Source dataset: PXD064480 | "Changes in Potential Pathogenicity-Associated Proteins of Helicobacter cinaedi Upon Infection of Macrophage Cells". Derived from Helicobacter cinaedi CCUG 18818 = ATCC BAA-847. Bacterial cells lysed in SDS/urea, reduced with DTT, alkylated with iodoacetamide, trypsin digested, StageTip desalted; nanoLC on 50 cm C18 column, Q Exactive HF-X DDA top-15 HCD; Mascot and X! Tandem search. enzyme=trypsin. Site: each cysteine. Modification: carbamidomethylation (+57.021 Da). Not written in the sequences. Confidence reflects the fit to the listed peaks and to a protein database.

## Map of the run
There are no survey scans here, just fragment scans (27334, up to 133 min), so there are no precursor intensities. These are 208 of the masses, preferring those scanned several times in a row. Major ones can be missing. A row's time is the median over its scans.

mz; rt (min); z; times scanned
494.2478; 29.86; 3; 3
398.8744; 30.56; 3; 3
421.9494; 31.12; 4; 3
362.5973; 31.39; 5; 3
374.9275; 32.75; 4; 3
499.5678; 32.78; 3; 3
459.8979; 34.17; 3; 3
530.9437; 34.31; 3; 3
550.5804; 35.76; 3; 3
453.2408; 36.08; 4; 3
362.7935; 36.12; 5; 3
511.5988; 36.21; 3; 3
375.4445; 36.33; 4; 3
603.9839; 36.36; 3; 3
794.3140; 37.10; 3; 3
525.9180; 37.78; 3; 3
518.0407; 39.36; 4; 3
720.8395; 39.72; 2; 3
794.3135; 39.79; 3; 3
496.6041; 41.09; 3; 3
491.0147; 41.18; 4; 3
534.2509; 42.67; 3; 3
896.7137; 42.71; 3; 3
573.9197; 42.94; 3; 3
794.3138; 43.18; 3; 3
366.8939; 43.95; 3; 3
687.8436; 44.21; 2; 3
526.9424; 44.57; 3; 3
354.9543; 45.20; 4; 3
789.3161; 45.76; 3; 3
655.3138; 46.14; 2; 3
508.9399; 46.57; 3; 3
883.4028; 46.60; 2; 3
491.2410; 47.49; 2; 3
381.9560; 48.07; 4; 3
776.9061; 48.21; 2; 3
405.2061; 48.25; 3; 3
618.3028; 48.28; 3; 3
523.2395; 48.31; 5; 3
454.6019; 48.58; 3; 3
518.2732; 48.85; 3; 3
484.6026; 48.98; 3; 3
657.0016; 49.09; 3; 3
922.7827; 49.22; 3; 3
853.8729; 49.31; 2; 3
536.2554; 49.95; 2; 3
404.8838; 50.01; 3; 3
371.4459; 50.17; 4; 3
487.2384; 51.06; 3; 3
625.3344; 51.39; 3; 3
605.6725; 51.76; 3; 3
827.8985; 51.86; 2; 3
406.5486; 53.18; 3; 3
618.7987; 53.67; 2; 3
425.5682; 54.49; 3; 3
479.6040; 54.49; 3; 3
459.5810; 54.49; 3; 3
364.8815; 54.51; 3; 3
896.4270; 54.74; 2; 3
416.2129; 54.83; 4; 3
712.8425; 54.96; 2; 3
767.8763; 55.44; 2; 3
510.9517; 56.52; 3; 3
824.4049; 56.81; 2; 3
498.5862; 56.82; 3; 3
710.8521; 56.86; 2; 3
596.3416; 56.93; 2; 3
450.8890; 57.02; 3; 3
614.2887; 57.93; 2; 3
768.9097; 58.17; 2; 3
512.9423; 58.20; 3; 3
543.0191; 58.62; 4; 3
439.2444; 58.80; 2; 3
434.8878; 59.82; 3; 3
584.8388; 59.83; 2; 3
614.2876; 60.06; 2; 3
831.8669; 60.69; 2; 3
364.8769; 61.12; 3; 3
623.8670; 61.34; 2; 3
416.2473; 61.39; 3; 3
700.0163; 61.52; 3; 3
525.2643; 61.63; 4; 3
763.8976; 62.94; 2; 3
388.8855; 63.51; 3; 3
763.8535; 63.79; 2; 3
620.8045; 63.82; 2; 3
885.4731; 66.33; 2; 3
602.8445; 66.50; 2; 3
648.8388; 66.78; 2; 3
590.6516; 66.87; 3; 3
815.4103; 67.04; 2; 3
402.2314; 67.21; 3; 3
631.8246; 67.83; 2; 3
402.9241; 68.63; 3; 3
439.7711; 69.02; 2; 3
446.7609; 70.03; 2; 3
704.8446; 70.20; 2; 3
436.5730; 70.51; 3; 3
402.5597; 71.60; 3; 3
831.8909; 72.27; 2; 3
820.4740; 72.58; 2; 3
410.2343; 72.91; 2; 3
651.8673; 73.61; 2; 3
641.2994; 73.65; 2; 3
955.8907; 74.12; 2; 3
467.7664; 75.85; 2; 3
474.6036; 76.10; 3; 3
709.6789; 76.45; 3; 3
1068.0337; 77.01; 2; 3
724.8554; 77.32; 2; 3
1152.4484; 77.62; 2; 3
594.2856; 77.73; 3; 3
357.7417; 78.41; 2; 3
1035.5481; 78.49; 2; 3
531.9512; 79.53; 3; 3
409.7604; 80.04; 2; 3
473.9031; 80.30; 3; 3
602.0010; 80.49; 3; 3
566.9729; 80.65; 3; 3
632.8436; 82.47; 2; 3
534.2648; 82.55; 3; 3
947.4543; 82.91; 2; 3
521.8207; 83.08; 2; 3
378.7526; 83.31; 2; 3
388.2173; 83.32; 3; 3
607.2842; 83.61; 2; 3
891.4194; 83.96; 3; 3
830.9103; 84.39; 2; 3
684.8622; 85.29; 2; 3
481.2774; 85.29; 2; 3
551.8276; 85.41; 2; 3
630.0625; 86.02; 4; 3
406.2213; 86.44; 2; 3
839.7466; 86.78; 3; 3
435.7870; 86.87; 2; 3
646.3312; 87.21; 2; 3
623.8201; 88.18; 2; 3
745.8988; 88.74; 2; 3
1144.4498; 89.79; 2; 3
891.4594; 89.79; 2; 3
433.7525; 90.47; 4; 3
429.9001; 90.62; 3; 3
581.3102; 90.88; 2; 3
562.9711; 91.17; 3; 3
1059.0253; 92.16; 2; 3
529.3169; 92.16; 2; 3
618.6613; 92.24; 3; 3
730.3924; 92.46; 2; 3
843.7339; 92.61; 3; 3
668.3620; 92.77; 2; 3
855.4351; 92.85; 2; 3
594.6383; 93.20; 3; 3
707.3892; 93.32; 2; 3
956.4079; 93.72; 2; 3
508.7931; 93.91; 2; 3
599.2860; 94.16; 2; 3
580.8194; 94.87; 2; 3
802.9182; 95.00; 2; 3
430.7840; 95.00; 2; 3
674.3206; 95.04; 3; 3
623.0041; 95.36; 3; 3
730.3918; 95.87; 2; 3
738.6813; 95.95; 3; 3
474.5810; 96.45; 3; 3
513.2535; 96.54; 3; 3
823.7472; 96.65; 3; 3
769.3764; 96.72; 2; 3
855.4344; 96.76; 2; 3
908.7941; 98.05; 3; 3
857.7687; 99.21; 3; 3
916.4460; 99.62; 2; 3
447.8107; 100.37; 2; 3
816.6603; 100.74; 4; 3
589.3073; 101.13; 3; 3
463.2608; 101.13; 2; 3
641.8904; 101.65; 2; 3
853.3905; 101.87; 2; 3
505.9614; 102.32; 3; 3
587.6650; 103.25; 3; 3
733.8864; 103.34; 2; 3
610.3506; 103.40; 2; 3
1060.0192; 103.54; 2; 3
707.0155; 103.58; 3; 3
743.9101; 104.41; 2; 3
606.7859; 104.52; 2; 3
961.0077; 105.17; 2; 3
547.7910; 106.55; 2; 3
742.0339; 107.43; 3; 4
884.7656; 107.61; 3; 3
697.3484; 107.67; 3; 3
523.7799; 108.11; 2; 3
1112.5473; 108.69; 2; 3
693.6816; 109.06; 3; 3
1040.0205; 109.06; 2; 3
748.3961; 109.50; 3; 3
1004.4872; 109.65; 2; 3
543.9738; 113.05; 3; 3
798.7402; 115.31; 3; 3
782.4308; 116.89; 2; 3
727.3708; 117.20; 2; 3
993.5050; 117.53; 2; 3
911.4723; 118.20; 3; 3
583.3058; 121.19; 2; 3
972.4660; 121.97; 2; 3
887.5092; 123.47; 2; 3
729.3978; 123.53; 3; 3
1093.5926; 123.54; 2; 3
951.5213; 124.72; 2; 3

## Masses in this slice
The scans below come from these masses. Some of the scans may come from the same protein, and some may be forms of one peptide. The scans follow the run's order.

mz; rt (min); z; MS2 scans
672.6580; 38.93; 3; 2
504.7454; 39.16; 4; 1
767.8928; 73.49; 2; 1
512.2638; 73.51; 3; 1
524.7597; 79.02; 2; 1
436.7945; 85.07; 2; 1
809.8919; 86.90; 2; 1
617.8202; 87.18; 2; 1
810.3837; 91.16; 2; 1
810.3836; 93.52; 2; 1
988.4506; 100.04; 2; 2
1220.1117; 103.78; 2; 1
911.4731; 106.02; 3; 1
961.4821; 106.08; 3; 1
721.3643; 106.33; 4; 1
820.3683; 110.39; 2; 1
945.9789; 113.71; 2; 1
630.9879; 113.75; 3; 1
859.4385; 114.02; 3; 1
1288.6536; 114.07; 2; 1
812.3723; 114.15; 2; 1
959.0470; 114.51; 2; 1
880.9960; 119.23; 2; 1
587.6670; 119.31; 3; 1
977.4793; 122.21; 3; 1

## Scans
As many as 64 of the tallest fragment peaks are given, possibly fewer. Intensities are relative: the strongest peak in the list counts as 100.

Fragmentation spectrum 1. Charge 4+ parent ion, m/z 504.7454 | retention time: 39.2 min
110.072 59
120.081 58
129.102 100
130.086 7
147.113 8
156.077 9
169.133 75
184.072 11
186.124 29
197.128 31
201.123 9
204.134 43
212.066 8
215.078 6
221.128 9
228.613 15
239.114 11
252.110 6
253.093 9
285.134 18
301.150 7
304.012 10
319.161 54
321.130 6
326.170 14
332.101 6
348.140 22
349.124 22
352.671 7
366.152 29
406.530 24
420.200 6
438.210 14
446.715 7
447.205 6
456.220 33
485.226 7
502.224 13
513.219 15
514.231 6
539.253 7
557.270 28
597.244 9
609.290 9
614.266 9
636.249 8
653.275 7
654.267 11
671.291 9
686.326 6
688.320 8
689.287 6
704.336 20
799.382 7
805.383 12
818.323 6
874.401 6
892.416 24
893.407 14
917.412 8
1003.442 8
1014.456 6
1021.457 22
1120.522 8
Ranking:
#1 NNHFTGKPVESTFTHN[+0.9840]GK	99%
Source protein: Uncharacterized protein (HCCG_01998, A0ABN0BE72)
Peak labels:
imm(H)	110.072
imm(F)	120.081
y1-H2O	129.102
y1-NH3	130.086
y1	147.113
internal PV-CO	169.133
y2-H2O	186.124
internal PV	197.128
y2	204.134
b2-NH3	212.066
y4^2+	228.613
internal TH	239.114
internal NH	252.110
internal HN[+0.9840]	253.093
internal HF	285.134
y3-H2O	301.150
y3	319.161
internal PVE	326.170
b3-H2O	348.140
b3-NH3	349.124
y6^2+	352.671
b3	366.152
y11^3+	406.530
b12^3+	438.210
y8^2+	446.715
y4	456.220
a4	485.226
y9-H2O^2+	502.224
b4	513.219
y5-H2O	539.253
y5	557.270
b5-NH3	597.244
y11^2+	609.290
b5	614.266
b6-H2O	653.275
b6-NH3	654.267
b6	671.291
y6-H2O	686.326
y6	704.336
b7	799.382
y7	805.383
y8-H2O	874.401
y8	892.416
y9-H2O	1003.442
y9	1021.457
y10	1120.522

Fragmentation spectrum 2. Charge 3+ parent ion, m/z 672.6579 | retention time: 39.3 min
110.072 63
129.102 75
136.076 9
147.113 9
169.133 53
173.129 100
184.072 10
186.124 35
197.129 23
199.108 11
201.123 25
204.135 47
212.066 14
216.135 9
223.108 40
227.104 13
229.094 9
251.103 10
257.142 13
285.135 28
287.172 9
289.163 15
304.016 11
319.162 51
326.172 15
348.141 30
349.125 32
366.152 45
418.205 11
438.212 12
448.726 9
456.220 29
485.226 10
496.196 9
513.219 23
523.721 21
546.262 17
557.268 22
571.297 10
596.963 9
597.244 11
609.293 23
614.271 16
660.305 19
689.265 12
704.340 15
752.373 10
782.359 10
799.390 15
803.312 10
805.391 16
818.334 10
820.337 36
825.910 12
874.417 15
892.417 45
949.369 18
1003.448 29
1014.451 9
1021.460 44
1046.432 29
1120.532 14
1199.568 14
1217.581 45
The same neutral mass as scan 1, in a different charge state and at about the same time. Recurring here: scan 1's y4, y5, y6, y7, y8, y9, y10 and y11^2+.
Ranking:
#1 NNHFTGKPVESTFTHN[+0.9840]GK	99%
Source protein: Uncharacterized protein (HCCG_01998, A0ABN0BE72)
Peak labels:
imm(H)	110.072
y1-H2O	129.102
y1	147.113
internal PV-CO	169.133
y2-H2O	186.124
internal PV	197.129
y2	204.135
b2-NH3	212.066
b2	229.094
internal HF-CO	257.142
internal HF	285.135
internal TGK	287.172
y3	319.162
internal PVE	326.172
b3-H2O	348.141
b3-NH3	349.125
b3	366.152
y4-H2O	438.212
b8^2+	448.726
y4	456.220
a4	485.226
b4-NH3	496.196
b4	513.219
y5	557.268
b5-NH3	597.244
y11^2+	609.293
b5	614.271
y6	704.340
y14^2+	752.373
b7-NH3	782.359
b7	799.390
y7	805.391
y15^2+	825.910
y8	892.417
y9-H2O	1003.448
y9	1021.460
y10	1120.532
y11-H2O	1199.568
y11	1217.581

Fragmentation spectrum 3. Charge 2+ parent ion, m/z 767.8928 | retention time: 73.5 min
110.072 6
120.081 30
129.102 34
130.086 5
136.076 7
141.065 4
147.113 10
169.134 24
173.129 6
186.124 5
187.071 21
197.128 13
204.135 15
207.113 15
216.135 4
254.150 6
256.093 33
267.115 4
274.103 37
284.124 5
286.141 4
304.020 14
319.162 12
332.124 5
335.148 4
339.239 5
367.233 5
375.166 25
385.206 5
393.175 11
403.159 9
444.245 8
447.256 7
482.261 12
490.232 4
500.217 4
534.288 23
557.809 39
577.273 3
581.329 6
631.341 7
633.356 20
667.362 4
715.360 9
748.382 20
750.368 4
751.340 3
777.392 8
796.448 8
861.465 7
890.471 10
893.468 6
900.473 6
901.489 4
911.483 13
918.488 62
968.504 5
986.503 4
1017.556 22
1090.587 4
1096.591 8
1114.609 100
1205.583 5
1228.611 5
Ranking:
#1 ADSFPVGLDVSKDGK	99%
Source protein: Uncharacterized protein (HCCG_01998, A0ABN0BE72)
Peak labels:
imm(F)	120.081
y1-H2O	129.102
y1-NH3	130.086
y1	147.113
internal PV-CO	169.134
y2-H2O	186.124
b2	187.071
internal PV	197.128
y2	204.135
internal SK	216.135
internal PVG	254.150
b3-H2O	256.093
b3	274.103
internal GLD	286.141
y3	319.162
internal PVGL	367.233
internal VGLD	385.206
b4-H2O	403.159
y4	447.256
internal PVGLD	482.261
b5-H2O	500.217
y5	534.288
y11^2+	557.809
internal PVGLDV	581.329
y12^2+	631.341
y6	633.356
y7	748.382
y8	861.465
y9-H2O	900.473
y9	918.488
y10	1017.556
y11-H2O	1096.591
y11	1114.609

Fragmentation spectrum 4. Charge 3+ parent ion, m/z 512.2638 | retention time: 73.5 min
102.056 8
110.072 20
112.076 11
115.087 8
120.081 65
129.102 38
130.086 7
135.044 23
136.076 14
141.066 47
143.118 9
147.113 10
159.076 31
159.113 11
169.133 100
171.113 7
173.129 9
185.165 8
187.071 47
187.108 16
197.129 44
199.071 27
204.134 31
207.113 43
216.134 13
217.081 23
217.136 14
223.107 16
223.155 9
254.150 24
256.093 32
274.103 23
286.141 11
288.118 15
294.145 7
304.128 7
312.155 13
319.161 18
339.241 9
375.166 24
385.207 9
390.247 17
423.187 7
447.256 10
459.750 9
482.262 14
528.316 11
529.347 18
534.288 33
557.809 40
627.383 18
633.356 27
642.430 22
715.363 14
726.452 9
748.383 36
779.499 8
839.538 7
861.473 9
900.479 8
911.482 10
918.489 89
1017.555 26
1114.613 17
Same neutral mass as scan 3, at another charge and at about the same time. Shared peaks include scan 3's y5, y6, y7, y8, y9, y10, y11 and y11^2+.
Ranking:
#1 ADSFPVGLDVSKDGK	99%
Source protein: Uncharacterized protein (HCCG_01998, A0ABN0BE72)
Peak labels:
imm(F)	120.081
y1-H2O	129.102
y1-NH3	130.086
internal GL-CO	143.118
y1	147.113
a2	159.076
internal PV-CO	169.133
internal GL	171.113
b2	187.071
y2-NH3	187.108
internal PV	197.129
y2	204.134
internal SK	216.134
internal PVG	254.150
b3-H2O	256.093
b3	274.103
internal GLD	286.141
y3	319.161
internal VGLD	385.207
y4	447.256
y9^2+	459.750
internal PVGLD	482.262
y5	534.288
y11^2+	557.809
y6	633.356
y7	748.383
y8	861.473
y9-H2O	900.479
y9	918.489
y10	1017.555
y11	1114.613

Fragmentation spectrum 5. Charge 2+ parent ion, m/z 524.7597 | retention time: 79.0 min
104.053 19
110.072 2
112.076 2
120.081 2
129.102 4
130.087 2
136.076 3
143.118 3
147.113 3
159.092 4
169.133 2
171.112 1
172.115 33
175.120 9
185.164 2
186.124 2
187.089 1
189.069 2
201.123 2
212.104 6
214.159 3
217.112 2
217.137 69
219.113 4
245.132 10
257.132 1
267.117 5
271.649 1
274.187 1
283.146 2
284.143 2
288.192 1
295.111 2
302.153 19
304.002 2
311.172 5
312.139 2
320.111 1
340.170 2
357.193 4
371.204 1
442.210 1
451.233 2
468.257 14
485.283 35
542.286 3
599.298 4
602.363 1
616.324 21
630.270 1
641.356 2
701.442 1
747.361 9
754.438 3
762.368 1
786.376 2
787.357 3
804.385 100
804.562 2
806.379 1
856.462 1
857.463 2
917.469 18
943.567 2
Ranking:
#1 MLGMMPNVR	99%
Source protein: Uncharacterized protein (HCCG_01998, A0ABN0BE72)
Peak labels:
imm(M)	104.053
internal LG-CO	143.118
internal LG	171.112
y1	175.120
internal GM	189.069
internal PN	212.104
a2	217.137
b2	245.132
y2	274.187
b3-H2O	284.143
b3	302.153
internal PNV	311.172
internal GMM	320.111
y3-NH3	371.204
internal MPNV	442.210
y4-NH3	468.257
y4	485.283
y5-NH3	599.298
y5	616.324
y6	747.361
y7-NH3	787.357
y7	804.385
y8	917.469

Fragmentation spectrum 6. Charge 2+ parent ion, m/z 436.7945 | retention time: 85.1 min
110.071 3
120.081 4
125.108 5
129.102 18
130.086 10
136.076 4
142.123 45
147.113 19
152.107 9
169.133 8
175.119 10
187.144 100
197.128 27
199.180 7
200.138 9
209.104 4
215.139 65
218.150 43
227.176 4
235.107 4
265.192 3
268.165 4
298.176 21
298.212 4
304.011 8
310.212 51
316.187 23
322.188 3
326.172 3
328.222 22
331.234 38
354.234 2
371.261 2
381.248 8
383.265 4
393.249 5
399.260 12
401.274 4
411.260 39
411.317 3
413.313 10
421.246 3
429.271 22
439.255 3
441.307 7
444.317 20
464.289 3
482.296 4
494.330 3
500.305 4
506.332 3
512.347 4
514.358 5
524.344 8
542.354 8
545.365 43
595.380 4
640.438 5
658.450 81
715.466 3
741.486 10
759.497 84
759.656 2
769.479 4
Ranking:
#1 ITLTLIAK	99%
Source protein: Uncharacterized protein (HCCG_01998, A0ABN0BE72)
Peak labels:
y1-H2O	129.102
y1-NH3	130.086
y1	147.113
a2	187.144
b2-H2O	197.128
internal LI-CO	199.180
y2-H2O	200.138
b2	215.139
y2	218.150
internal LI	227.176
internal TLT-H2O	298.176
internal LIA	298.212
b3-H2O	310.212
internal TLT	316.187
b3	328.222
y3	331.234
internal TLIA	399.260
a4	401.274
b4-H2O	411.260
b4	429.271
internal LTLI	441.307
y4	444.317
a5	514.358
b5-H2O	524.344
b5	542.354
y5	545.365
y6-H2O	640.438
y6	658.450
y7-H2O	741.486
y7	759.497

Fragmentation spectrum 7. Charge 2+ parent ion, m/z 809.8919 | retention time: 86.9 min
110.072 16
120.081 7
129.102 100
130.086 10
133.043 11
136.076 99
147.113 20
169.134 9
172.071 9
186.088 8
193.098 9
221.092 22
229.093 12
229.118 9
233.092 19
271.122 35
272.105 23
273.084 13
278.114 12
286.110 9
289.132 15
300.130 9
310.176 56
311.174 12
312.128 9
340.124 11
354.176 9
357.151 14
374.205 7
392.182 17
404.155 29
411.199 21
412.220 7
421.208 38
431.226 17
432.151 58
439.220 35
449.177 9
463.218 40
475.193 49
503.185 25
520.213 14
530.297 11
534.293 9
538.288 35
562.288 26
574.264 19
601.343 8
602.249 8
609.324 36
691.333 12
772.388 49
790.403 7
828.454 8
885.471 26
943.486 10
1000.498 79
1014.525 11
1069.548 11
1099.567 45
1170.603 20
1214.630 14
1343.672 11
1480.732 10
Ranking:
#1 YGGGNAVDIYAVEYK	99%
Source protein: Uncharacterized protein (HCCG_01998, A0ABN0BE72)
Peak labels:
y1-H2O	129.102
y1-NH3	130.086
imm(Y)	136.076
y1	147.113
internal GN	172.071
internal NA	186.088
a2	193.098
b2	221.092
internal GGN	229.093
internal DI	229.118
b3	278.114
internal GGNA	300.130
y2	310.176
internal DIY	392.182
y3-H2O	421.208
b5-NH3	432.151
y3	439.220
b5	449.177
internal DIYA	463.218
b6-NH3	503.185
b6	520.213
y4	538.288
y5	609.324
y13-NH3^2+	691.333
y6	772.388
y7	885.471
y8	1000.498
y9	1099.567
y10	1170.603

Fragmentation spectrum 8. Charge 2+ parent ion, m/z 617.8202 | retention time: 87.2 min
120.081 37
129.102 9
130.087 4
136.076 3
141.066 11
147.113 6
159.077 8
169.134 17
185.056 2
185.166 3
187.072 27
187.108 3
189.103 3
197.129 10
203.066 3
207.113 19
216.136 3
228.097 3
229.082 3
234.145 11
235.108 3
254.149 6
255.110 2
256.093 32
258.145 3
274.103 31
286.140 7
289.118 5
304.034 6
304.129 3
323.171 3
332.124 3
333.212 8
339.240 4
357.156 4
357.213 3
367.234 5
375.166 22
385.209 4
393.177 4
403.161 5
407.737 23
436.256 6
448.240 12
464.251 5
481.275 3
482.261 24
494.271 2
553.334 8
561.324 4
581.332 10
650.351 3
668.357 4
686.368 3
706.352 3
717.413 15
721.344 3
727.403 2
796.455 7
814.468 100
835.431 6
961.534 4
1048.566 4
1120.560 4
Relative to scan 4, this peptide measures about 300.14 Da lighter. Shared peaks include scan 4's b2, b3 and y1. Shifted by that mass: scan 4's y5 to 234.145 (y2 here), y6 to 333.212 (y3 here), y7 to 448.240 (y4 here), y8 to 561.324 (y5 here), y10 to 717.413 (y7 here).
Ranking:
#1 ADSFPVGLDVSK	99%
Source protein: Uncharacterized protein (HCCG_01998, A0ABN0BE72)
Peak labels:
imm(F)	120.081
y1-H2O	129.102
y1-NH3	130.087
y1	147.113
a2	159.077
internal PV-CO	169.134
internal DS-H2O	185.056
b2	187.072
internal VS	187.108
internal PV	197.129
internal DS	203.066
internal SF-CO	207.113
y2-H2O	216.136
y2	234.145
internal SF	235.108
internal PVG	254.149
b3-H2O	256.093
b3	274.103
internal GLD	286.140
y3	333.212
internal PVGL	367.234
internal VGLD	385.209
b4-H2O	403.161
y8^2+	407.737
y4	448.240
y9^2+	481.275
internal PVGLD	482.261
y5	561.324
internal PVGLDV	581.332
y7	717.413
y8-H2O	796.455
y8	814.468
y9	961.534
y10	1048.566

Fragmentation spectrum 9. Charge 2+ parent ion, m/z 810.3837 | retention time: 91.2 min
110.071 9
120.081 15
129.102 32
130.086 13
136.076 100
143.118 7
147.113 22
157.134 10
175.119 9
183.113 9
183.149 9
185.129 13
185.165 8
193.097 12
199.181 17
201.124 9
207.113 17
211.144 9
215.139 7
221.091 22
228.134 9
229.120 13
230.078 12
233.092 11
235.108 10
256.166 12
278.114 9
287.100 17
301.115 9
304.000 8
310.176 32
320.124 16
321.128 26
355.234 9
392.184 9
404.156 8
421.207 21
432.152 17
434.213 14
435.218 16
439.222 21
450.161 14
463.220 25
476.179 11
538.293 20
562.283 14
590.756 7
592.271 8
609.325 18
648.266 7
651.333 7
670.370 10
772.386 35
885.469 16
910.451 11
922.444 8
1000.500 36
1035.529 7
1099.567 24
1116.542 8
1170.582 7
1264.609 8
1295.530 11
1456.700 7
Relative to scan 7, the neutral mass is about 0.98 Da heavier. Recurring here: scan 7's y2, y3, y4, y5, y6, y7, y8 and y9. Moved by the same mass: that scan's b5 to 450.161.
Ranking:
#1 YGGGN[+0.9840]AVDIYAVEYK	98%
Source protein: Uncharacterized protein (HCCG_01998, A0ABN0BE72)
Peak labels:
y1-H2O	129.102
y1-NH3	130.086
imm(Y)	136.076
y1	147.113
a2	193.097
internal DI-CO	201.124
internal YA-CO	207.113
b2	221.091
internal DI	229.120
internal GGN[+0.9840]	230.078
internal YA	235.108
b3	278.114
internal GGGN[+0.9840]	287.100
internal GGN[+0.9840]A	301.115
y2	310.176
internal DIY	392.184
y3-H2O	421.207
b5-H2O	432.152
y3	439.222
b5	450.161
internal DIYA	463.220
y4	538.293
y5	609.325
y6	772.386
y7	885.469
y8	1000.500
y9	1099.567
y14	1456.700

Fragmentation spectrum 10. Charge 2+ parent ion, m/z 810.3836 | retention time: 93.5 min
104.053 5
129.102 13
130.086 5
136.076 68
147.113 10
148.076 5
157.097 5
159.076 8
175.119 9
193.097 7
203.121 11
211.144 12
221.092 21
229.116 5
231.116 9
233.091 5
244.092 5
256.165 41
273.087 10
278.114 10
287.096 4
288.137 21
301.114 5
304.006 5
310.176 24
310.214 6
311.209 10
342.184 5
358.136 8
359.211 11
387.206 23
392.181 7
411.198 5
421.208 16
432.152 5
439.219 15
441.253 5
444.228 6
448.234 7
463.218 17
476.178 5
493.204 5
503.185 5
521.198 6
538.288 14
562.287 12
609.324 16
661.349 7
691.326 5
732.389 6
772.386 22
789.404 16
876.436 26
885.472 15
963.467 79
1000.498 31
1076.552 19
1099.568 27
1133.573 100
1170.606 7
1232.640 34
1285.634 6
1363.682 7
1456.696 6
Same precursor as scan 9, but 2 min later. Recurring here: that scan's y3, y4, y5, y6, y7, y8, y9 and y14.
Ranking:
#1 YGGGN[+0.9840]AVDIYAVEYK	99%
Source protein: Uncharacterized protein (HCCG_01998, A0ABN0BE72)
Peak labels:
y1-H2O	129.102
y1-NH3	130.086
imm(Y)	136.076
y1	147.113
a2	193.097
b2	221.092
internal GN[+0.9840]A	244.092
b3	278.114
internal GGGN[+0.9840]	287.096
internal GGN[+0.9840]A	301.114
y2	310.176
internal DIY	392.181
y3-H2O	421.208
b5-H2O	432.152
y3	439.219
internal DIYA	463.218
a6	493.204
b6-H2O	503.185
b6	521.198
y4	538.288
y5	609.324
y6	772.386
y7	885.472
y8	1000.498
y9	1099.568
y10	1170.606
y11	1285.634
y14	1456.696

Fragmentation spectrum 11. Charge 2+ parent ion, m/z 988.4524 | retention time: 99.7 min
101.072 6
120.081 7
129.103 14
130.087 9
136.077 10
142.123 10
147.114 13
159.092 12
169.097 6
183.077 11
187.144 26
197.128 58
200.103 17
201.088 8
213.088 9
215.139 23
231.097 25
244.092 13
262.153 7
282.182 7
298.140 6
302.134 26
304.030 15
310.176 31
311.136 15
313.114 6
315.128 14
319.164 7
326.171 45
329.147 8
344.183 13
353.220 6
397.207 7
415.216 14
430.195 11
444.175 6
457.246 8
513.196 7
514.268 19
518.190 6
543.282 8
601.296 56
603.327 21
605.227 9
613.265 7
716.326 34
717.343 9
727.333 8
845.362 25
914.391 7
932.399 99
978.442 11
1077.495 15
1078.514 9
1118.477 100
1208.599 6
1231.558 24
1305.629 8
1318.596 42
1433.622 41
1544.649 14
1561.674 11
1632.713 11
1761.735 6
Ranking:
#1 ITEAQDSLWSEDSGFYK	99%
Source protein: Uncharacterized protein (HCCG_01998, A0ABN0BE72)
Peak labels:
imm(Q)	101.072
imm(F)	120.081
y1-H2O	129.103
y1-NH3	130.087
imm(Y)	136.077
y1	147.114
imm(W)	159.092
internal EA-H2O	183.077
a2	187.144
b2-H2O	197.128
internal AQ	200.103
internal EA	201.088
internal TE-H2O	213.088
b2	215.139
internal TE	231.097
internal QD	244.092
internal TEA	302.134
y2	310.176
internal FY	311.136
internal AQD	315.128
b3-H2O	326.171
internal EAQ	329.147
b3	344.183
b4-H2O	397.207
b4	415.216
internal TEAQ	430.195
internal EAQD	444.175
y3	457.246
y4	514.268
internal WSED	518.190
b5	543.282
y5	601.296
y6	716.326
b7-H2O	727.333
y7	845.362
y8-H2O	914.391
y8	932.399
y9	1118.477
y10	1231.558
y11	1318.596
y12	1433.622
y13-NH3	1544.649
y13	1561.674
y14	1632.713
y15	1761.735

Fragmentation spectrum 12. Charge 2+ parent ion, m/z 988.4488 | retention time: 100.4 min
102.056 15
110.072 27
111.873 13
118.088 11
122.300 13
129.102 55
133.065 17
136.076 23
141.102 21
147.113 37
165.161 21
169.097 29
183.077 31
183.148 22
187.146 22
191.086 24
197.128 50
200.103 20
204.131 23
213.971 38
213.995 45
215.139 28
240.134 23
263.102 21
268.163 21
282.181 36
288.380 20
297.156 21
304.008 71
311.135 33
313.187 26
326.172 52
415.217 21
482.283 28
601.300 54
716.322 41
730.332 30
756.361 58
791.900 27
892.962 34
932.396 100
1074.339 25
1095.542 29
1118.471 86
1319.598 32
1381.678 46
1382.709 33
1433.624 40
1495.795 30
Same precursor as scan 11. The peaks in common include scan 11's b2, b4, y1, y5, y6, y8, y9 and y12.
Ranking:
#1 ITEAQDSLWSEDSGFYK	99%
Source protein: Uncharacterized protein (HCCG_01998, A0ABN0BE72)
Peak labels:
imm(E)	102.056
y1-H2O	129.102
imm(Y)	136.076
y1	147.113
a2	187.146
b2-H2O	197.128
b2	215.139
b3-H2O	326.172
b4	415.217
y5	601.300
y6	716.322
y8	932.396
y9	1118.471
y12	1433.624

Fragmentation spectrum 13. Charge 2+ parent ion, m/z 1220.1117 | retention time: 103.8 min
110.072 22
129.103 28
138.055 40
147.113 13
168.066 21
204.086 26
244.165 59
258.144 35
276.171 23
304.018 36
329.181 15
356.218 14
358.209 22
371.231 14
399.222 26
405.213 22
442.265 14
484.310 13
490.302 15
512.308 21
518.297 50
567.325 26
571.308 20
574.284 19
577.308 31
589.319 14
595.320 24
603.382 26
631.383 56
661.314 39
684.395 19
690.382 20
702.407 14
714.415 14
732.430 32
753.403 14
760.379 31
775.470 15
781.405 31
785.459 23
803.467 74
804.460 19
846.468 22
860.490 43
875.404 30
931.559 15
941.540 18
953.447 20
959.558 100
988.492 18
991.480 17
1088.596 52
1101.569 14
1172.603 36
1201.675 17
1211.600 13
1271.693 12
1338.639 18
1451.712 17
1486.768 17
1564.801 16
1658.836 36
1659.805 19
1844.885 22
Ranking:
#1 SVAISHWGDNTVALIDVSSENPK	99%
Source protein: Uncharacterized protein (HCCG_01998, A0ABN0BE72)
Peak labels:
imm(H)	110.072
y1-H2O	129.103
y1	147.113
y2	244.165
b3	258.144
y3	358.209
b4	371.231
a6	567.325
y5	574.284
b6-H2O	577.308
b6	595.320
y6	661.314
a7	753.403
y7	760.379
b7	781.405
y8	875.404
b9	953.447
y9	988.492
y18^2+	991.480
y10	1101.569
y11	1172.603
precursor-NH3^2+	1211.600
y12	1271.693
b13	1338.639
b14	1451.712
y14	1486.768
b15	1564.801
y16	1658.836
y17	1844.885

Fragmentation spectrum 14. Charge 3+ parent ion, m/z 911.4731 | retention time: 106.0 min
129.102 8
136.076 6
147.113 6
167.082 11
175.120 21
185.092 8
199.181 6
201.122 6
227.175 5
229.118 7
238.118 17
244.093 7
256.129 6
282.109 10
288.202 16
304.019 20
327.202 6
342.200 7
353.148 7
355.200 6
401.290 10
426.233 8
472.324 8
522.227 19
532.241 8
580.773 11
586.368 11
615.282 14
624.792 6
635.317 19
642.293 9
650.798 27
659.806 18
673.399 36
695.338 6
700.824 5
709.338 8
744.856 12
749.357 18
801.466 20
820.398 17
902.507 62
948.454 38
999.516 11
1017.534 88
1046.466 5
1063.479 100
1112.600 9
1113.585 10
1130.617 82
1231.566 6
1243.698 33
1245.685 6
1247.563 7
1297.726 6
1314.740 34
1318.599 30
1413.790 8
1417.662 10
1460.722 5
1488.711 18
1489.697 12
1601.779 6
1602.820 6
Ranking:
#1 RSYDINAQDPSAVAIIDTQSNAIIR at M+1	99%
Source protein: Uncharacterized protein (HCCG_01998, A0ABN0BE72)
Peak labels:
imm(Y)	136.076
internal PS-H2O	167.082
y1	175.120
internal PS	185.092
internal II-CO	199.181
internal DI-CO	201.122
internal II	227.175
internal DI	229.118
internal PSA-H2O	238.118
internal QD	244.093
internal PSA	256.129
y2	288.202
internal IID	342.200
internal PSAV	355.200
y3	401.290
internal PSAVA	426.233
y4	472.324
b4	522.227
b9^2+	532.241
b10^2+	580.773
y5	586.368
b11-H2O^2+	615.282
b5	635.317
b12-H2O^2+	650.798
b12^2+	659.806
y6	673.399
b13-NH3^2+	700.824
b13^2+	709.338
b14^2+	744.856
b6	749.357
y7	801.466
b7	820.398
y8	902.507
b8	948.454
y9-H2O	999.516
y9	1017.534
b9-NH3	1046.466
b9	1063.479
y10-H2O	1112.600
y10-NH3	1113.585
y10	1130.617
y11	1243.698
b11	1247.563
y12-NH3	1297.726
y12	1314.740
b12	1318.599
y13	1413.790
b13	1417.662
a14	1460.722
b14	1488.711
b15	1601.779

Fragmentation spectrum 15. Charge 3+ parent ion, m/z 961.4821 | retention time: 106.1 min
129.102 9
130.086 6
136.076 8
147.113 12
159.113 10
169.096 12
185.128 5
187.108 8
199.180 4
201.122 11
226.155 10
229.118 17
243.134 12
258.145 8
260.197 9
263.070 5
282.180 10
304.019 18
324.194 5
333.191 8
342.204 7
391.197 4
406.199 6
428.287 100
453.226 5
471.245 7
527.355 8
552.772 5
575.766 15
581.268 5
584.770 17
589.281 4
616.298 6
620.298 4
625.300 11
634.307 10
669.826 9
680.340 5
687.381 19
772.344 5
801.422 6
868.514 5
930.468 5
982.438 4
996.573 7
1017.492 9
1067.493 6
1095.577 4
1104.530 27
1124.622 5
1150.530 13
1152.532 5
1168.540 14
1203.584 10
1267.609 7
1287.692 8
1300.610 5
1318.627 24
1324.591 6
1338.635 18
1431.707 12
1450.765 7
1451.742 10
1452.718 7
Relative to scan 13, the neutral mass is about 443.22 Da heavier. Shared peaks include scan 13's b3, b13, b14 and y1. Shifted by that mass: scan 13's y2 to 687.381 (y5 here), y3 to 801.422 (y6 here), y5 to 1017.492 (y8 here), y6 to 1104.530 (y9 here), y7 to 1203.584 (y10 here).
Ranking:
#1 SVAISHWGDNTVALIDVSSENPKEWK	99%
Source protein: Uncharacterized protein (HCCG_01998, A0ABN0BE72)
Peak labels:
y1-H2O	129.102
y1-NH3	130.086
y1	147.113
a2	159.113
b2-H2O	169.096
internal AI	185.128
b2	187.108
internal IS	201.122
internal PK	226.155
b3	258.145
y2	333.191
b7^2+	391.197
y9^2+	552.772
b11-H2O^2+	575.766
b11^2+	584.770
b12-H2O^2+	625.300
b12^2+	634.307
b13^2+	669.826
y5	687.381
y6	801.422
y7	930.468
y8	1017.492
b10	1067.493
y9	1104.530
b11-H2O	1150.530
b11	1168.540
y10	1203.584
b12	1267.609
y11-H2O	1300.610
y11	1318.627
b13	1338.635
y12	1431.707
b14	1451.742
Likely interfering peptide: EVLEYYQQNNLVPAIK, 2+, precursor 961.01. Ions: b2 229.118, y2 260.197, b3 342.204, y4 428.287, b4 471.245, y5 527.355, y12 1450.765

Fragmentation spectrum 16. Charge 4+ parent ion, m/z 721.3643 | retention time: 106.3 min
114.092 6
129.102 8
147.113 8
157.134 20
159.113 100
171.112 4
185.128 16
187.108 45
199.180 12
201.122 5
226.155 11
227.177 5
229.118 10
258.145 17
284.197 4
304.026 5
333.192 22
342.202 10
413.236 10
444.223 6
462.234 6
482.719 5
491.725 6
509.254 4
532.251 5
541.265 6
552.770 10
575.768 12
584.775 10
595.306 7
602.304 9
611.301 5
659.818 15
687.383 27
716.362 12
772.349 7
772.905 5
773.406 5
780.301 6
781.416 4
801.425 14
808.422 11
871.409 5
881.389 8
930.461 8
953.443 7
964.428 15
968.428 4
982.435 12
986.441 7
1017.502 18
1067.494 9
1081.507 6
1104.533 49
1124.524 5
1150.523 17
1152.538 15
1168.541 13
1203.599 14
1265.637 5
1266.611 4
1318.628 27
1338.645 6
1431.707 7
The same neutral mass as scan 15, at another charge and at about the same time. Shared peaks include that scan's y6, y7, y8, y9, y9^2+, y10, y11 and y12.
Ranking:
#1 SVAISHWGDNTVALIDVSSENPKEWK	99%
Source protein: Uncharacterized protein (HCCG_01998, A0ABN0BE72)
Peak labels:
y1-H2O	129.102
y1	147.113
internal AI-CO	157.134
a2	159.113
internal VA	171.112
internal AI	185.128
b2	187.108
internal LI-CO	199.180
internal IS	201.122
internal PK	226.155
internal LI	227.177
internal ID	229.118
b3	258.145
internal VAI	284.197
y2	333.192
internal LID	342.202
internal ALID	413.236
y3-H2O	444.223
y3	462.234
y8^2+	509.254
y9^2+	552.770
b11-H2O^2+	575.768
b11^2+	584.775
y10^2+	602.304
y11^2+	659.818
y5	687.383
y12^2+	716.362
y13^2+	772.905
y13^2+ M+1	773.406
y6	801.425
y14^2+	808.422
y7	930.461
b9	953.443
y8	1017.502
b10	1067.494
y9	1104.533
b11-H2O	1150.523
b11	1168.541
y10	1203.599
b24-H2O^2+	1266.611
y11	1318.628
b13	1338.645
y12	1431.707

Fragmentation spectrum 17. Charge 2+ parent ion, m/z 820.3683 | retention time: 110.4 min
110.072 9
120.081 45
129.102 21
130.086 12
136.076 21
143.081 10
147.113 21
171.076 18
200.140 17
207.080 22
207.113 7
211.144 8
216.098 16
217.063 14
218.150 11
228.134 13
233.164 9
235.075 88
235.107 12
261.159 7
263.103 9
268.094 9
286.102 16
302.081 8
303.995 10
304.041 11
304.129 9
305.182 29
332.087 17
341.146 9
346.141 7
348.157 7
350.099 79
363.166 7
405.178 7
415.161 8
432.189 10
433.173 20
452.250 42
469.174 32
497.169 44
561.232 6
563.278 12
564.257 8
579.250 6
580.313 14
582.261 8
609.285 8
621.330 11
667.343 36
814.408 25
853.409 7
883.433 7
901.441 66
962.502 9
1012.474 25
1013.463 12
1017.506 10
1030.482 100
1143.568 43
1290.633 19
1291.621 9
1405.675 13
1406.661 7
Ranking:
#1 M[+15.9949]SDFIESFSQFSAK	99%
Source protein: Uncharacterized protein (HCCG_01998, A0ABN0BE72)
Peak labels:
imm(F)	120.081
y1-H2O	129.102
y1-NH3	130.086
y1	147.113
b2-CH4SO	171.076
y2-H2O	200.140
a2	207.080
internal SF-CO	207.113
internal SQ	216.098
b2-H2O	217.063
y2	218.150
internal FI-CO	233.164
b2	235.075
internal SF	235.107
internal FI	261.159
internal DF	263.103
b3-CH4SO	286.102
y3	305.182
b3-H2O	332.087
b3	350.099
internal FSQ	363.166
b4-CH4SO	433.173
y4	452.250
a4	469.174
b4	497.169
y5-NH3	563.278
y5	580.313
y6	667.343
y7	814.408
y8-H2O	883.433
y8	901.441
y9-H2O	1012.474
y9-NH3	1013.463
y9	1030.482
y10	1143.568
y11	1290.633
y12	1405.675

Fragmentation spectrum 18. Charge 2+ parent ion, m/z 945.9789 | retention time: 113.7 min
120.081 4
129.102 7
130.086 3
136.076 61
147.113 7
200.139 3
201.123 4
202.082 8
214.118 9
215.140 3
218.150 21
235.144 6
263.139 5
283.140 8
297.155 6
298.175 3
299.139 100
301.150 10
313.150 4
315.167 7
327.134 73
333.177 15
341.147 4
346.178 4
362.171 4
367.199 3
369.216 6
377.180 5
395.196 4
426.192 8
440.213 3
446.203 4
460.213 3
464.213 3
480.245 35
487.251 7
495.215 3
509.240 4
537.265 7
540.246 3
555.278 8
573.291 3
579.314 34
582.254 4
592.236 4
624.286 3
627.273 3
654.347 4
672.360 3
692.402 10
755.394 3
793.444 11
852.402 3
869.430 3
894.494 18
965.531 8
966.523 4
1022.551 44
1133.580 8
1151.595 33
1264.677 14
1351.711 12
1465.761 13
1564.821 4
Ranking:
#1 YYVNSLEGATTIVFDAK	99%
Source protein: Uncharacterized protein (HCCG_01998, A0ABN0BE72)
Peak labels:
imm(F)	120.081
y1-H2O	129.102
y1-NH3	130.086
imm(Y)	136.076
y1	147.113
y2-H2O	200.139
y2-NH3	201.123
internal NS	202.082
internal VN	214.118
internal TI	215.140
y2	218.150
internal YV-CO	235.144
internal YV	263.139
internal VNS-H2O	283.140
a2	299.139
internal VNS	301.150
y3-H2O	315.167
b2	327.134
y3	333.177
internal VFD	362.171
internal YVN	377.180
internal YVNS	464.213
y4	480.245
b4	540.246
y5	579.314
b5	627.273
y6	692.402
y7	793.444
y8	894.494
y9	965.531
y10	1022.551
y11-H2O	1133.580
y11	1151.595
y12	1264.677
y13	1351.711
y14	1465.761
y15	1564.821

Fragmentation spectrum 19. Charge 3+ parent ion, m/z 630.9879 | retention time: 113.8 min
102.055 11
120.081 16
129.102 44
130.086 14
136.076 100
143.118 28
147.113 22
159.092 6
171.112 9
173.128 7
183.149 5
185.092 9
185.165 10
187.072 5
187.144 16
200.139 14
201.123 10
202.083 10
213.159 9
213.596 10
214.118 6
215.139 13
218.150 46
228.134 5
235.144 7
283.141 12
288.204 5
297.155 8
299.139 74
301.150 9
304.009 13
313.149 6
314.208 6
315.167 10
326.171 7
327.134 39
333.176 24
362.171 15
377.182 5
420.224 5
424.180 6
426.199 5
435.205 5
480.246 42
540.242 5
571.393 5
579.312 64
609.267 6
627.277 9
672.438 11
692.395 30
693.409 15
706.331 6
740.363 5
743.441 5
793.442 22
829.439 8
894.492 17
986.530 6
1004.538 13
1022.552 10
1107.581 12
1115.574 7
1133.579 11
The same neutral mass as scan 18, in a different charge state and at about the same time. Recurring here: scan 18's y2, y3, y4, y5, y6, y7, y8 and y10.
Ranking:
#1 YYVNSLEGATTIVFDAK	99%
Source protein: Uncharacterized protein (HCCG_01998, A0ABN0BE72)
Peak labels:
imm(E)	102.055
imm(F)	120.081
y1-H2O	129.102
y1-NH3	130.086
imm(Y)	136.076
y1	147.113
internal IV-CO	185.165
internal EG	187.072
internal TI-CO	187.144
y2-H2O	200.139
y2-NH3	201.123
internal NS	202.083
internal IV	213.159
internal VN	214.118
internal TI	215.139
y2	218.150
internal VNS-H2O	283.141
a2	299.139
internal VNS	301.150
internal TIV	314.208
y3-H2O	315.167
b2	327.134
y3	333.176
internal VFD	362.171
internal YVN	377.182
b3	426.199
y4	480.246
b4	540.242
y5	579.312
b5-H2O	609.267
b5	627.277
y6	692.395
b6	740.363
y7	793.442
y8	894.492
y10-H2O	1004.538
y10	1022.552
y11-H2O	1133.579

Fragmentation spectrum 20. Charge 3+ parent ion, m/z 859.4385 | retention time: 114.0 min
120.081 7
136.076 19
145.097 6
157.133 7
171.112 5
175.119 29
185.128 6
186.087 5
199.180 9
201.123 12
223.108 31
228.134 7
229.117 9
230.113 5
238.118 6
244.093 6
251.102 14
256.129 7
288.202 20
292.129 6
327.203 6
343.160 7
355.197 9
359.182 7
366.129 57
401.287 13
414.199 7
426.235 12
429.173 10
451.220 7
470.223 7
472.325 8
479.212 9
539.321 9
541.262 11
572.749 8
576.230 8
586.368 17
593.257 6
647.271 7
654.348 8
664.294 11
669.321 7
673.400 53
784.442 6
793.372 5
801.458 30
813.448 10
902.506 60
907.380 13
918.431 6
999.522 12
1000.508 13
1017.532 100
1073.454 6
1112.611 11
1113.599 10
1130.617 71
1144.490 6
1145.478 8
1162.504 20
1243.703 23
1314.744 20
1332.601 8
Ranking:
#1 SYDINAQDPSAVAIIDTQSNAIIR at M+1	99%
Source protein: Uncharacterized protein (HCCG_01998, A0ABN0BE72)
Peak labels:
imm(Y)	136.076
internal AI-CO	157.133
internal AV	171.112
y1	175.119
internal AI	185.128
internal NA	186.087
internal DI-CO	201.123
a2	223.108
internal IN	228.134
internal DI	229.117
internal TQ	230.113
internal PSA-H2O	238.118
internal QD	244.093
b2	251.102
internal PSA	256.129
y2	288.202
internal DIN	343.160
internal PSAV	355.197
b3	366.129
y3	401.287
internal DINA	414.199
internal PSAVA	426.235
internal NAQD	429.173
a4	451.220
y4	472.325
b4	479.212
internal PSAVAI	539.321
b5-NH3	576.230
y5	586.368
b5	593.257
b6-NH3	647.271
b6	664.294
y6	673.400
y7	801.458
y8	902.506
b8	907.380
y9-H2O	999.522
y9-NH3	1000.508
y9	1017.532
b10-H2O	1073.454
y10-H2O	1112.611
y10-NH3	1113.599
y10	1130.617
b11-H2O	1144.490
b11-NH3	1145.478
b11	1162.504
y11	1243.703
y12	1314.744
b13	1332.601

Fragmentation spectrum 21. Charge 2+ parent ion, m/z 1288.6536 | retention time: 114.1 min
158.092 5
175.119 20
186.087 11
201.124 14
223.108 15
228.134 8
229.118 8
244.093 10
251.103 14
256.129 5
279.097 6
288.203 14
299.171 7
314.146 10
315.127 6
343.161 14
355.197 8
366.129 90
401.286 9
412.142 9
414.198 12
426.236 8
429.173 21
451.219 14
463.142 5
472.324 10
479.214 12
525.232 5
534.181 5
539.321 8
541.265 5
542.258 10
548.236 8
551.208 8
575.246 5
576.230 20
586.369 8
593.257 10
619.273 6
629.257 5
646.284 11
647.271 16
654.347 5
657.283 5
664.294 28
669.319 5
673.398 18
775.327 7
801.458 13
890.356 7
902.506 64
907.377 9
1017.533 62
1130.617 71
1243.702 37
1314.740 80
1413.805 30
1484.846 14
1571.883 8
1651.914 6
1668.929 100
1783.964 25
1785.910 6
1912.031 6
Ranking:
#1 SYDINAQDPSAVAIIDTQSNAIIR at M+1	99%
Source protein: Uncharacterized protein (HCCG_01998, A0ABN0BE72)
Peak labels:
y1-NH3	158.092
y1	175.119
internal NA	186.087
internal DI-CO	201.124
a2	223.108
internal IN	228.134
internal DI	229.118
internal QD	244.093
b2	251.103
internal PSA	256.129
internal YD	279.097
y2	288.203
internal INA	299.171
internal NAQ	314.146
internal DIN	343.161
internal PSAV	355.197
b3	366.129
y3	401.286
internal DINA	414.198
internal PSAVA	426.236
internal NAQD	429.173
a4	451.219
y4	472.324
b4	479.214
internal PSAVAI	539.321
b5-H2O	575.246
b5-NH3	576.230
y5	586.369
b5	593.257
b6-H2O	646.284
b6-NH3	647.271
b6	664.294
y6	673.398
b7-NH3	775.327
y7	801.458
b8-NH3	890.356
y8	902.506
b8	907.377
y9	1017.533
y10	1130.617
y11	1243.702
y12	1314.740
y13	1413.805
y14	1484.846
y15	1571.883
y16-NH3	1651.914
y16	1668.929
y17	1783.964

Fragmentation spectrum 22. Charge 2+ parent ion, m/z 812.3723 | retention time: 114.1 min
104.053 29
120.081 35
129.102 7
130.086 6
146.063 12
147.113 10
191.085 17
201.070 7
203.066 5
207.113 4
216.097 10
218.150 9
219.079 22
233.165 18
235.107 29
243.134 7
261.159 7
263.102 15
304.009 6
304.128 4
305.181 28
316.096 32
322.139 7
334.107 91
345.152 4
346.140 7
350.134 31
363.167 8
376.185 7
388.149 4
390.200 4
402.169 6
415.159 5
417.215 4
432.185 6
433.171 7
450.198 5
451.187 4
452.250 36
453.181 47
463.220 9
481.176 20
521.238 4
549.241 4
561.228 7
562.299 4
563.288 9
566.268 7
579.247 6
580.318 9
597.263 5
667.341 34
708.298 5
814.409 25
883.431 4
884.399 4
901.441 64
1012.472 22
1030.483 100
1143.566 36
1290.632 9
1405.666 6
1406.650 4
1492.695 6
Relative to scan 17, the neutral mass is about 15.99 Da lighter. Recurring here: that scan's y4, y6, y7, y8, y9, y10, y11 and y12. Shifted by that mass: scan 17's b2 to 219.079, b3 to 334.107, b4 to 481.176.
Ranking:
#1 MSDFIESFSQFSAK	99%
Source protein: Uncharacterized protein (HCCG_01998, A0ABN0BE72)
Peak labels:
imm(M)	104.053
imm(F)	120.081
y1-H2O	129.102
y1-NH3	130.086
y1	147.113
a2	191.085
b2-H2O	201.070
internal SD	203.066
internal SF-CO	207.113
internal SQ	216.097
y2	218.150
b2	219.079
internal FI-CO	233.165
internal SF	235.107
internal IE	243.134
internal FI	261.159
internal DF	263.102
internal SFS-H2O	304.128
y3	305.181
b3-H2O	316.096
internal SFS	322.139
b3	334.107
internal SDF	350.134
internal FSQ	363.167
internal DFI	376.185
internal FIE	390.200
internal SFSQ	450.198
y4	452.250
a4	453.181
internal SDFI	463.220
b4	481.176
y5-H2O	562.299
y5-NH3	563.288
y6	667.341
y7	814.409
y8-H2O	883.431
y8	901.441
y9-H2O	1012.472
y9	1030.483
y10	1143.566
y11	1290.632
y12	1405.666
y13	1492.695

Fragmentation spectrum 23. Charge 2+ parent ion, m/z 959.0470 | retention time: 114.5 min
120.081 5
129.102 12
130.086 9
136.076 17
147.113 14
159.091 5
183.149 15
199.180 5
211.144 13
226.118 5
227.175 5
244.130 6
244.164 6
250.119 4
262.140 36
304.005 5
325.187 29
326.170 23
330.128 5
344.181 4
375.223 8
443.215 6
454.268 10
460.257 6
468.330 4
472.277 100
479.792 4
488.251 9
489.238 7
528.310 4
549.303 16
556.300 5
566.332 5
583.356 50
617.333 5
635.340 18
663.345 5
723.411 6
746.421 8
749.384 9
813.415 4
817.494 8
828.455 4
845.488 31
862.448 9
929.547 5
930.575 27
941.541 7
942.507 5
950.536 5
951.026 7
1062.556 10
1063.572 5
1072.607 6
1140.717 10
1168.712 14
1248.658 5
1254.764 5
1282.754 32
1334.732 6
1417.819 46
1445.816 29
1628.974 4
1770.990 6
Ranking:
#1 RLVVDYVLPLNYPLDK	99%
Source protein: Uncharacterized protein (HCCG_01998, A0ABN0BE72)
Peak labels:
y1-H2O	129.102
y1-NH3	130.086
imm(Y)	136.076
y1	147.113
internal LP-CO	183.149
internal LP	211.144
y2-H2O	244.130
y2	262.140
internal PLN	325.187
internal PLD	326.170
y3	375.223
y4-H2O	454.268
b4	468.330
y4	472.277
b8^2+	479.792
internal PLNY	488.251
internal YPLD	489.238
b5-NH3	566.332
b5	583.356
y5-H2O	617.333
y5	635.340
b12^2+	723.411
b6	746.421
y6	749.384
a7	817.494
b7-NH3	828.455
b7	845.488
b8-NH3	941.541
precursor-NH3^2+	950.536
y9	1072.607
a10	1140.717
b10	1168.712
a11	1254.764
b11	1282.754
y11	1334.732
a12	1417.819
b12	1445.816
b15	1770.990
Likely interfering peptide: LLAEELSVSLAQNPAFSK, 2+, precursor 959.02. Ions: b2 227.175, y5 549.303, b5 556.300, y6 663.345, y8 862.448, y10 1062.556, y12 1248.658

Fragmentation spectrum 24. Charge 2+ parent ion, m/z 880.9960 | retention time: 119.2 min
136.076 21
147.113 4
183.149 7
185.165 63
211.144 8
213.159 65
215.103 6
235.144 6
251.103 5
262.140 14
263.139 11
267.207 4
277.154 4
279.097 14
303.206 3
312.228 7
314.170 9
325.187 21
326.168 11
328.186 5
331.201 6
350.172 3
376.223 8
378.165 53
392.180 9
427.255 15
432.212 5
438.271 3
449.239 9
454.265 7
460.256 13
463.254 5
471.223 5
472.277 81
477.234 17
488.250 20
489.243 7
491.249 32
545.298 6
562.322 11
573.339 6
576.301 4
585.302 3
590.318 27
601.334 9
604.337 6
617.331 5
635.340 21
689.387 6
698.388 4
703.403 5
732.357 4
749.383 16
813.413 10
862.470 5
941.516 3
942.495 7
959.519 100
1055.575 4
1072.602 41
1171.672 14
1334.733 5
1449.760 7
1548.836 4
Relative to scan 23, the neutral mass is about 156.10 Da lighter. Shared peaks include scan 23's y1, y2, y4, y5, y6, y9 and y11. Shifted by that mass: that scan's b4 to 312.228 (b3 here), b5 to 427.255 (b4 here), b6 to 590.318 (b5 here), b7 to 689.387 (b6 here).
Ranking:
#1 LVVDYVLPLNYPLDK	99%
Source protein: Uncharacterized protein (HCCG_01998, A0ABN0BE72)
Peak labels:
imm(Y)	136.076
y1	147.113
internal LP-CO	183.149
a2	185.165
internal LP	211.144
b2	213.159
internal VD	215.103
internal YV-CO	235.144
internal DY-CO	251.103
y2	262.140
internal YV	263.139
internal DY	279.097
b3	312.228
internal VVD	314.170
internal PLN	325.187
internal YVL	376.223
internal VDY	378.165
b4	427.255
internal LPLN	438.271
y4-H2O	454.265
y4	472.277
internal VVDY	477.234
internal PLNY	488.250
internal DYVL	491.249
a5	562.322
internal PLNYP	585.302
b5	590.318
y5-H2O	617.331
y5	635.340
b6	689.387
internal PLNYPL	698.388
y6-NH3	732.357
y6	749.383
y7	862.470
y8-H2O	941.516
y8-NH3	942.495
y8	959.519
y9-NH3	1055.575
y9	1072.602
y10	1171.672
y11	1334.733
y12	1449.760
y13	1548.836

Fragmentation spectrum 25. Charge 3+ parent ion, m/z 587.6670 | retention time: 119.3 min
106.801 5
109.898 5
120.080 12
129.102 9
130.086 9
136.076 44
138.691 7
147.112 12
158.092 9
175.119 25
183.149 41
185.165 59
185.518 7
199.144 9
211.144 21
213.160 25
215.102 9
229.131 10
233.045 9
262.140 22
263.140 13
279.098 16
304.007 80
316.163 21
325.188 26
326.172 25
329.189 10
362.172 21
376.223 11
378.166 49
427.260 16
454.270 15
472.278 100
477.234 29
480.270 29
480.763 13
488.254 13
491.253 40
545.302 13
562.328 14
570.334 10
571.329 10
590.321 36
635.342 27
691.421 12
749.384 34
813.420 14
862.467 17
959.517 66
Same neutral mass as scan 24, in a different charge state and at about the same time. Shared peaks include that scan's b5, y1, y2, y4, y5, y6, y7 and y8.
Ranking:
#1 LVVDYVLPLNYPLDK	99%
Source protein: Uncharacterized protein (HCCG_01998, A0ABN0BE72)
Peak labels:
y1-H2O	129.102
y1-NH3	130.086
imm(Y)	136.076
y1	147.112
internal LP-CO	183.149
a2	185.165
internal VV	199.144
internal LP	211.144
b2	213.160
internal VD	215.102
y2	262.140
internal YV	263.140
internal DY	279.098
internal PLN	325.188
internal PLD	326.172
internal YVL	376.223
internal VDY	378.166
b4	427.260
y4-H2O	454.270
y4	472.278
internal VVDY	477.234
y8^2+	480.270
internal PLNY	488.254
internal DYVL	491.253
a5	562.328
b5	590.321
y5	635.342
y6	749.384
y7	862.467
y8	959.517

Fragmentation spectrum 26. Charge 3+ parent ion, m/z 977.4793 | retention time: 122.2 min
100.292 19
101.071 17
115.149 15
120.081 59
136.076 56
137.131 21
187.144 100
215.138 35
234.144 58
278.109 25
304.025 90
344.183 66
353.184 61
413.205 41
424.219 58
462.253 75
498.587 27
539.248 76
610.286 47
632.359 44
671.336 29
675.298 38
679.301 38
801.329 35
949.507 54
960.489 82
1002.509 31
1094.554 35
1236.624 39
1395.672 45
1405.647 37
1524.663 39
Ranking:
#1 TIELSPDGEYIFVACNTASMVAVVESK	90%
Source protein: Uncharacterized protein (HCCG_01998, A0ABN0BE72)
Peak labels:
imm(F)	120.081
imm(Y)	136.076
a2	187.144
b2	215.138
y2	234.144
b3	344.183
internal LSPD	413.205
internal YIF	424.219
y4	462.253
y6	632.359
internal PDGEYI	675.298
y9	949.507
y13	1395.672

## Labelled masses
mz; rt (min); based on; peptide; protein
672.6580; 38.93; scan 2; NNHFTGKPVESTFTHN[+0.9840]GK; Uncharacterized protein (A0ABN0BE72)
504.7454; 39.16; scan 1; NNHFTGKPVESTFTHN[+0.9840]GK; Uncharacterized protein (A0ABN0BE72)
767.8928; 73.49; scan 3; ADSFPVGLDVSKDGK; Uncharacterized protein (A0ABN0BE72)
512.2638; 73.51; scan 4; ADSFPVGLDVSKDGK; Uncharacterized protein (A0ABN0BE72)
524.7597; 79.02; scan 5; MLGMMPNVR; Uncharacterized protein (A0ABN0BE72)
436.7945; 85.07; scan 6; ITLTLIAK; Uncharacterized protein (A0ABN0BE72)
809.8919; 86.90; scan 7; YGGGNAVDIYAVEYK; Uncharacterized protein (A0ABN0BE72)
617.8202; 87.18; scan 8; ADSFPVGLDVSK; Uncharacterized protein (A0ABN0BE72)
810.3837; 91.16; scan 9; YGGGN[+0.9840]AVDIYAVEYK; Uncharacterized protein (A0ABN0BE72)
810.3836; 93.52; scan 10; YGGGN[+0.9840]AVDIYAVEYK; Uncharacterized protein (A0ABN0BE72)
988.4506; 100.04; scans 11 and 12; ITEAQDSLWSEDSGFYK; Uncharacterized protein (A0ABN0BE72)
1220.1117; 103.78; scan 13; SVAISHWGDNTVALIDVSSENPK; Uncharacterized protein (A0ABN0BE72)
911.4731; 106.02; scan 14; RSYDINAQDPSAVAIIDTQSNAIIR at M+1; Uncharacterized protein (A0ABN0BE72)
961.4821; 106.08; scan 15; SVAISHWGDNTVALIDVSSENPKEWK; Uncharacterized protein (A0ABN0BE72)
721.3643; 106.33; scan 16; SVAISHWGDNTVALIDVSSENPKEWK; Uncharacterized protein (A0ABN0BE72)
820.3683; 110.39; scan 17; M[+15.9949]SDFIESFSQFSAK; Uncharacterized protein (A0ABN0BE72)
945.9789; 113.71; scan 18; YYVNSLEGATTIVFDAK; Uncharacterized protein (A0ABN0BE72)
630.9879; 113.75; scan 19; YYVNSLEGATTIVFDAK; Uncharacterized protein (A0ABN0BE72)
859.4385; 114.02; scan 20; SYDINAQDPSAVAIIDTQSNAIIR at M+1; Uncharacterized protein (A0ABN0BE72)
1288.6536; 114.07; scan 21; SYDINAQDPSAVAIIDTQSNAIIR at M+1; Uncharacterized protein (A0ABN0BE72)
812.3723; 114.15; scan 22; MSDFIESFSQFSAK; Uncharacterized protein (A0ABN0BE72)
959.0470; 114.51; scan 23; RLVVDYVLPLNYPLDK; Uncharacterized protein (A0ABN0BE72)
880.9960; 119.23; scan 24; LVVDYVLPLNYPLDK; Uncharacterized protein (A0ABN0BE72)
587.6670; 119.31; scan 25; LVVDYVLPLNYPLDK; Uncharacterized protein (A0ABN0BE72)
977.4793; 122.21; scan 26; TIELSPDGEYIFVACNTASMVAVVESK; Uncharacterized protein (A0ABN0BE72)

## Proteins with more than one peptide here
- Scans 1, 2, 3, 4, 5, 6, 7, 8, 9, 10, 11, 12, 13, 14, 15, 16, 17, 18, 19, 20, 21, 22, 23, 24, 25 and 26: 16 peptides of Uncharacterized protein (HCCG_01998, A0ABN0BE72). These scans cover residues 46-53, 83-99, 111-127, 134-151, 160-184, 203-228, 232-247, 296-304, 328-341, 361-387, 397-411 and 423-437 of its 437 residues.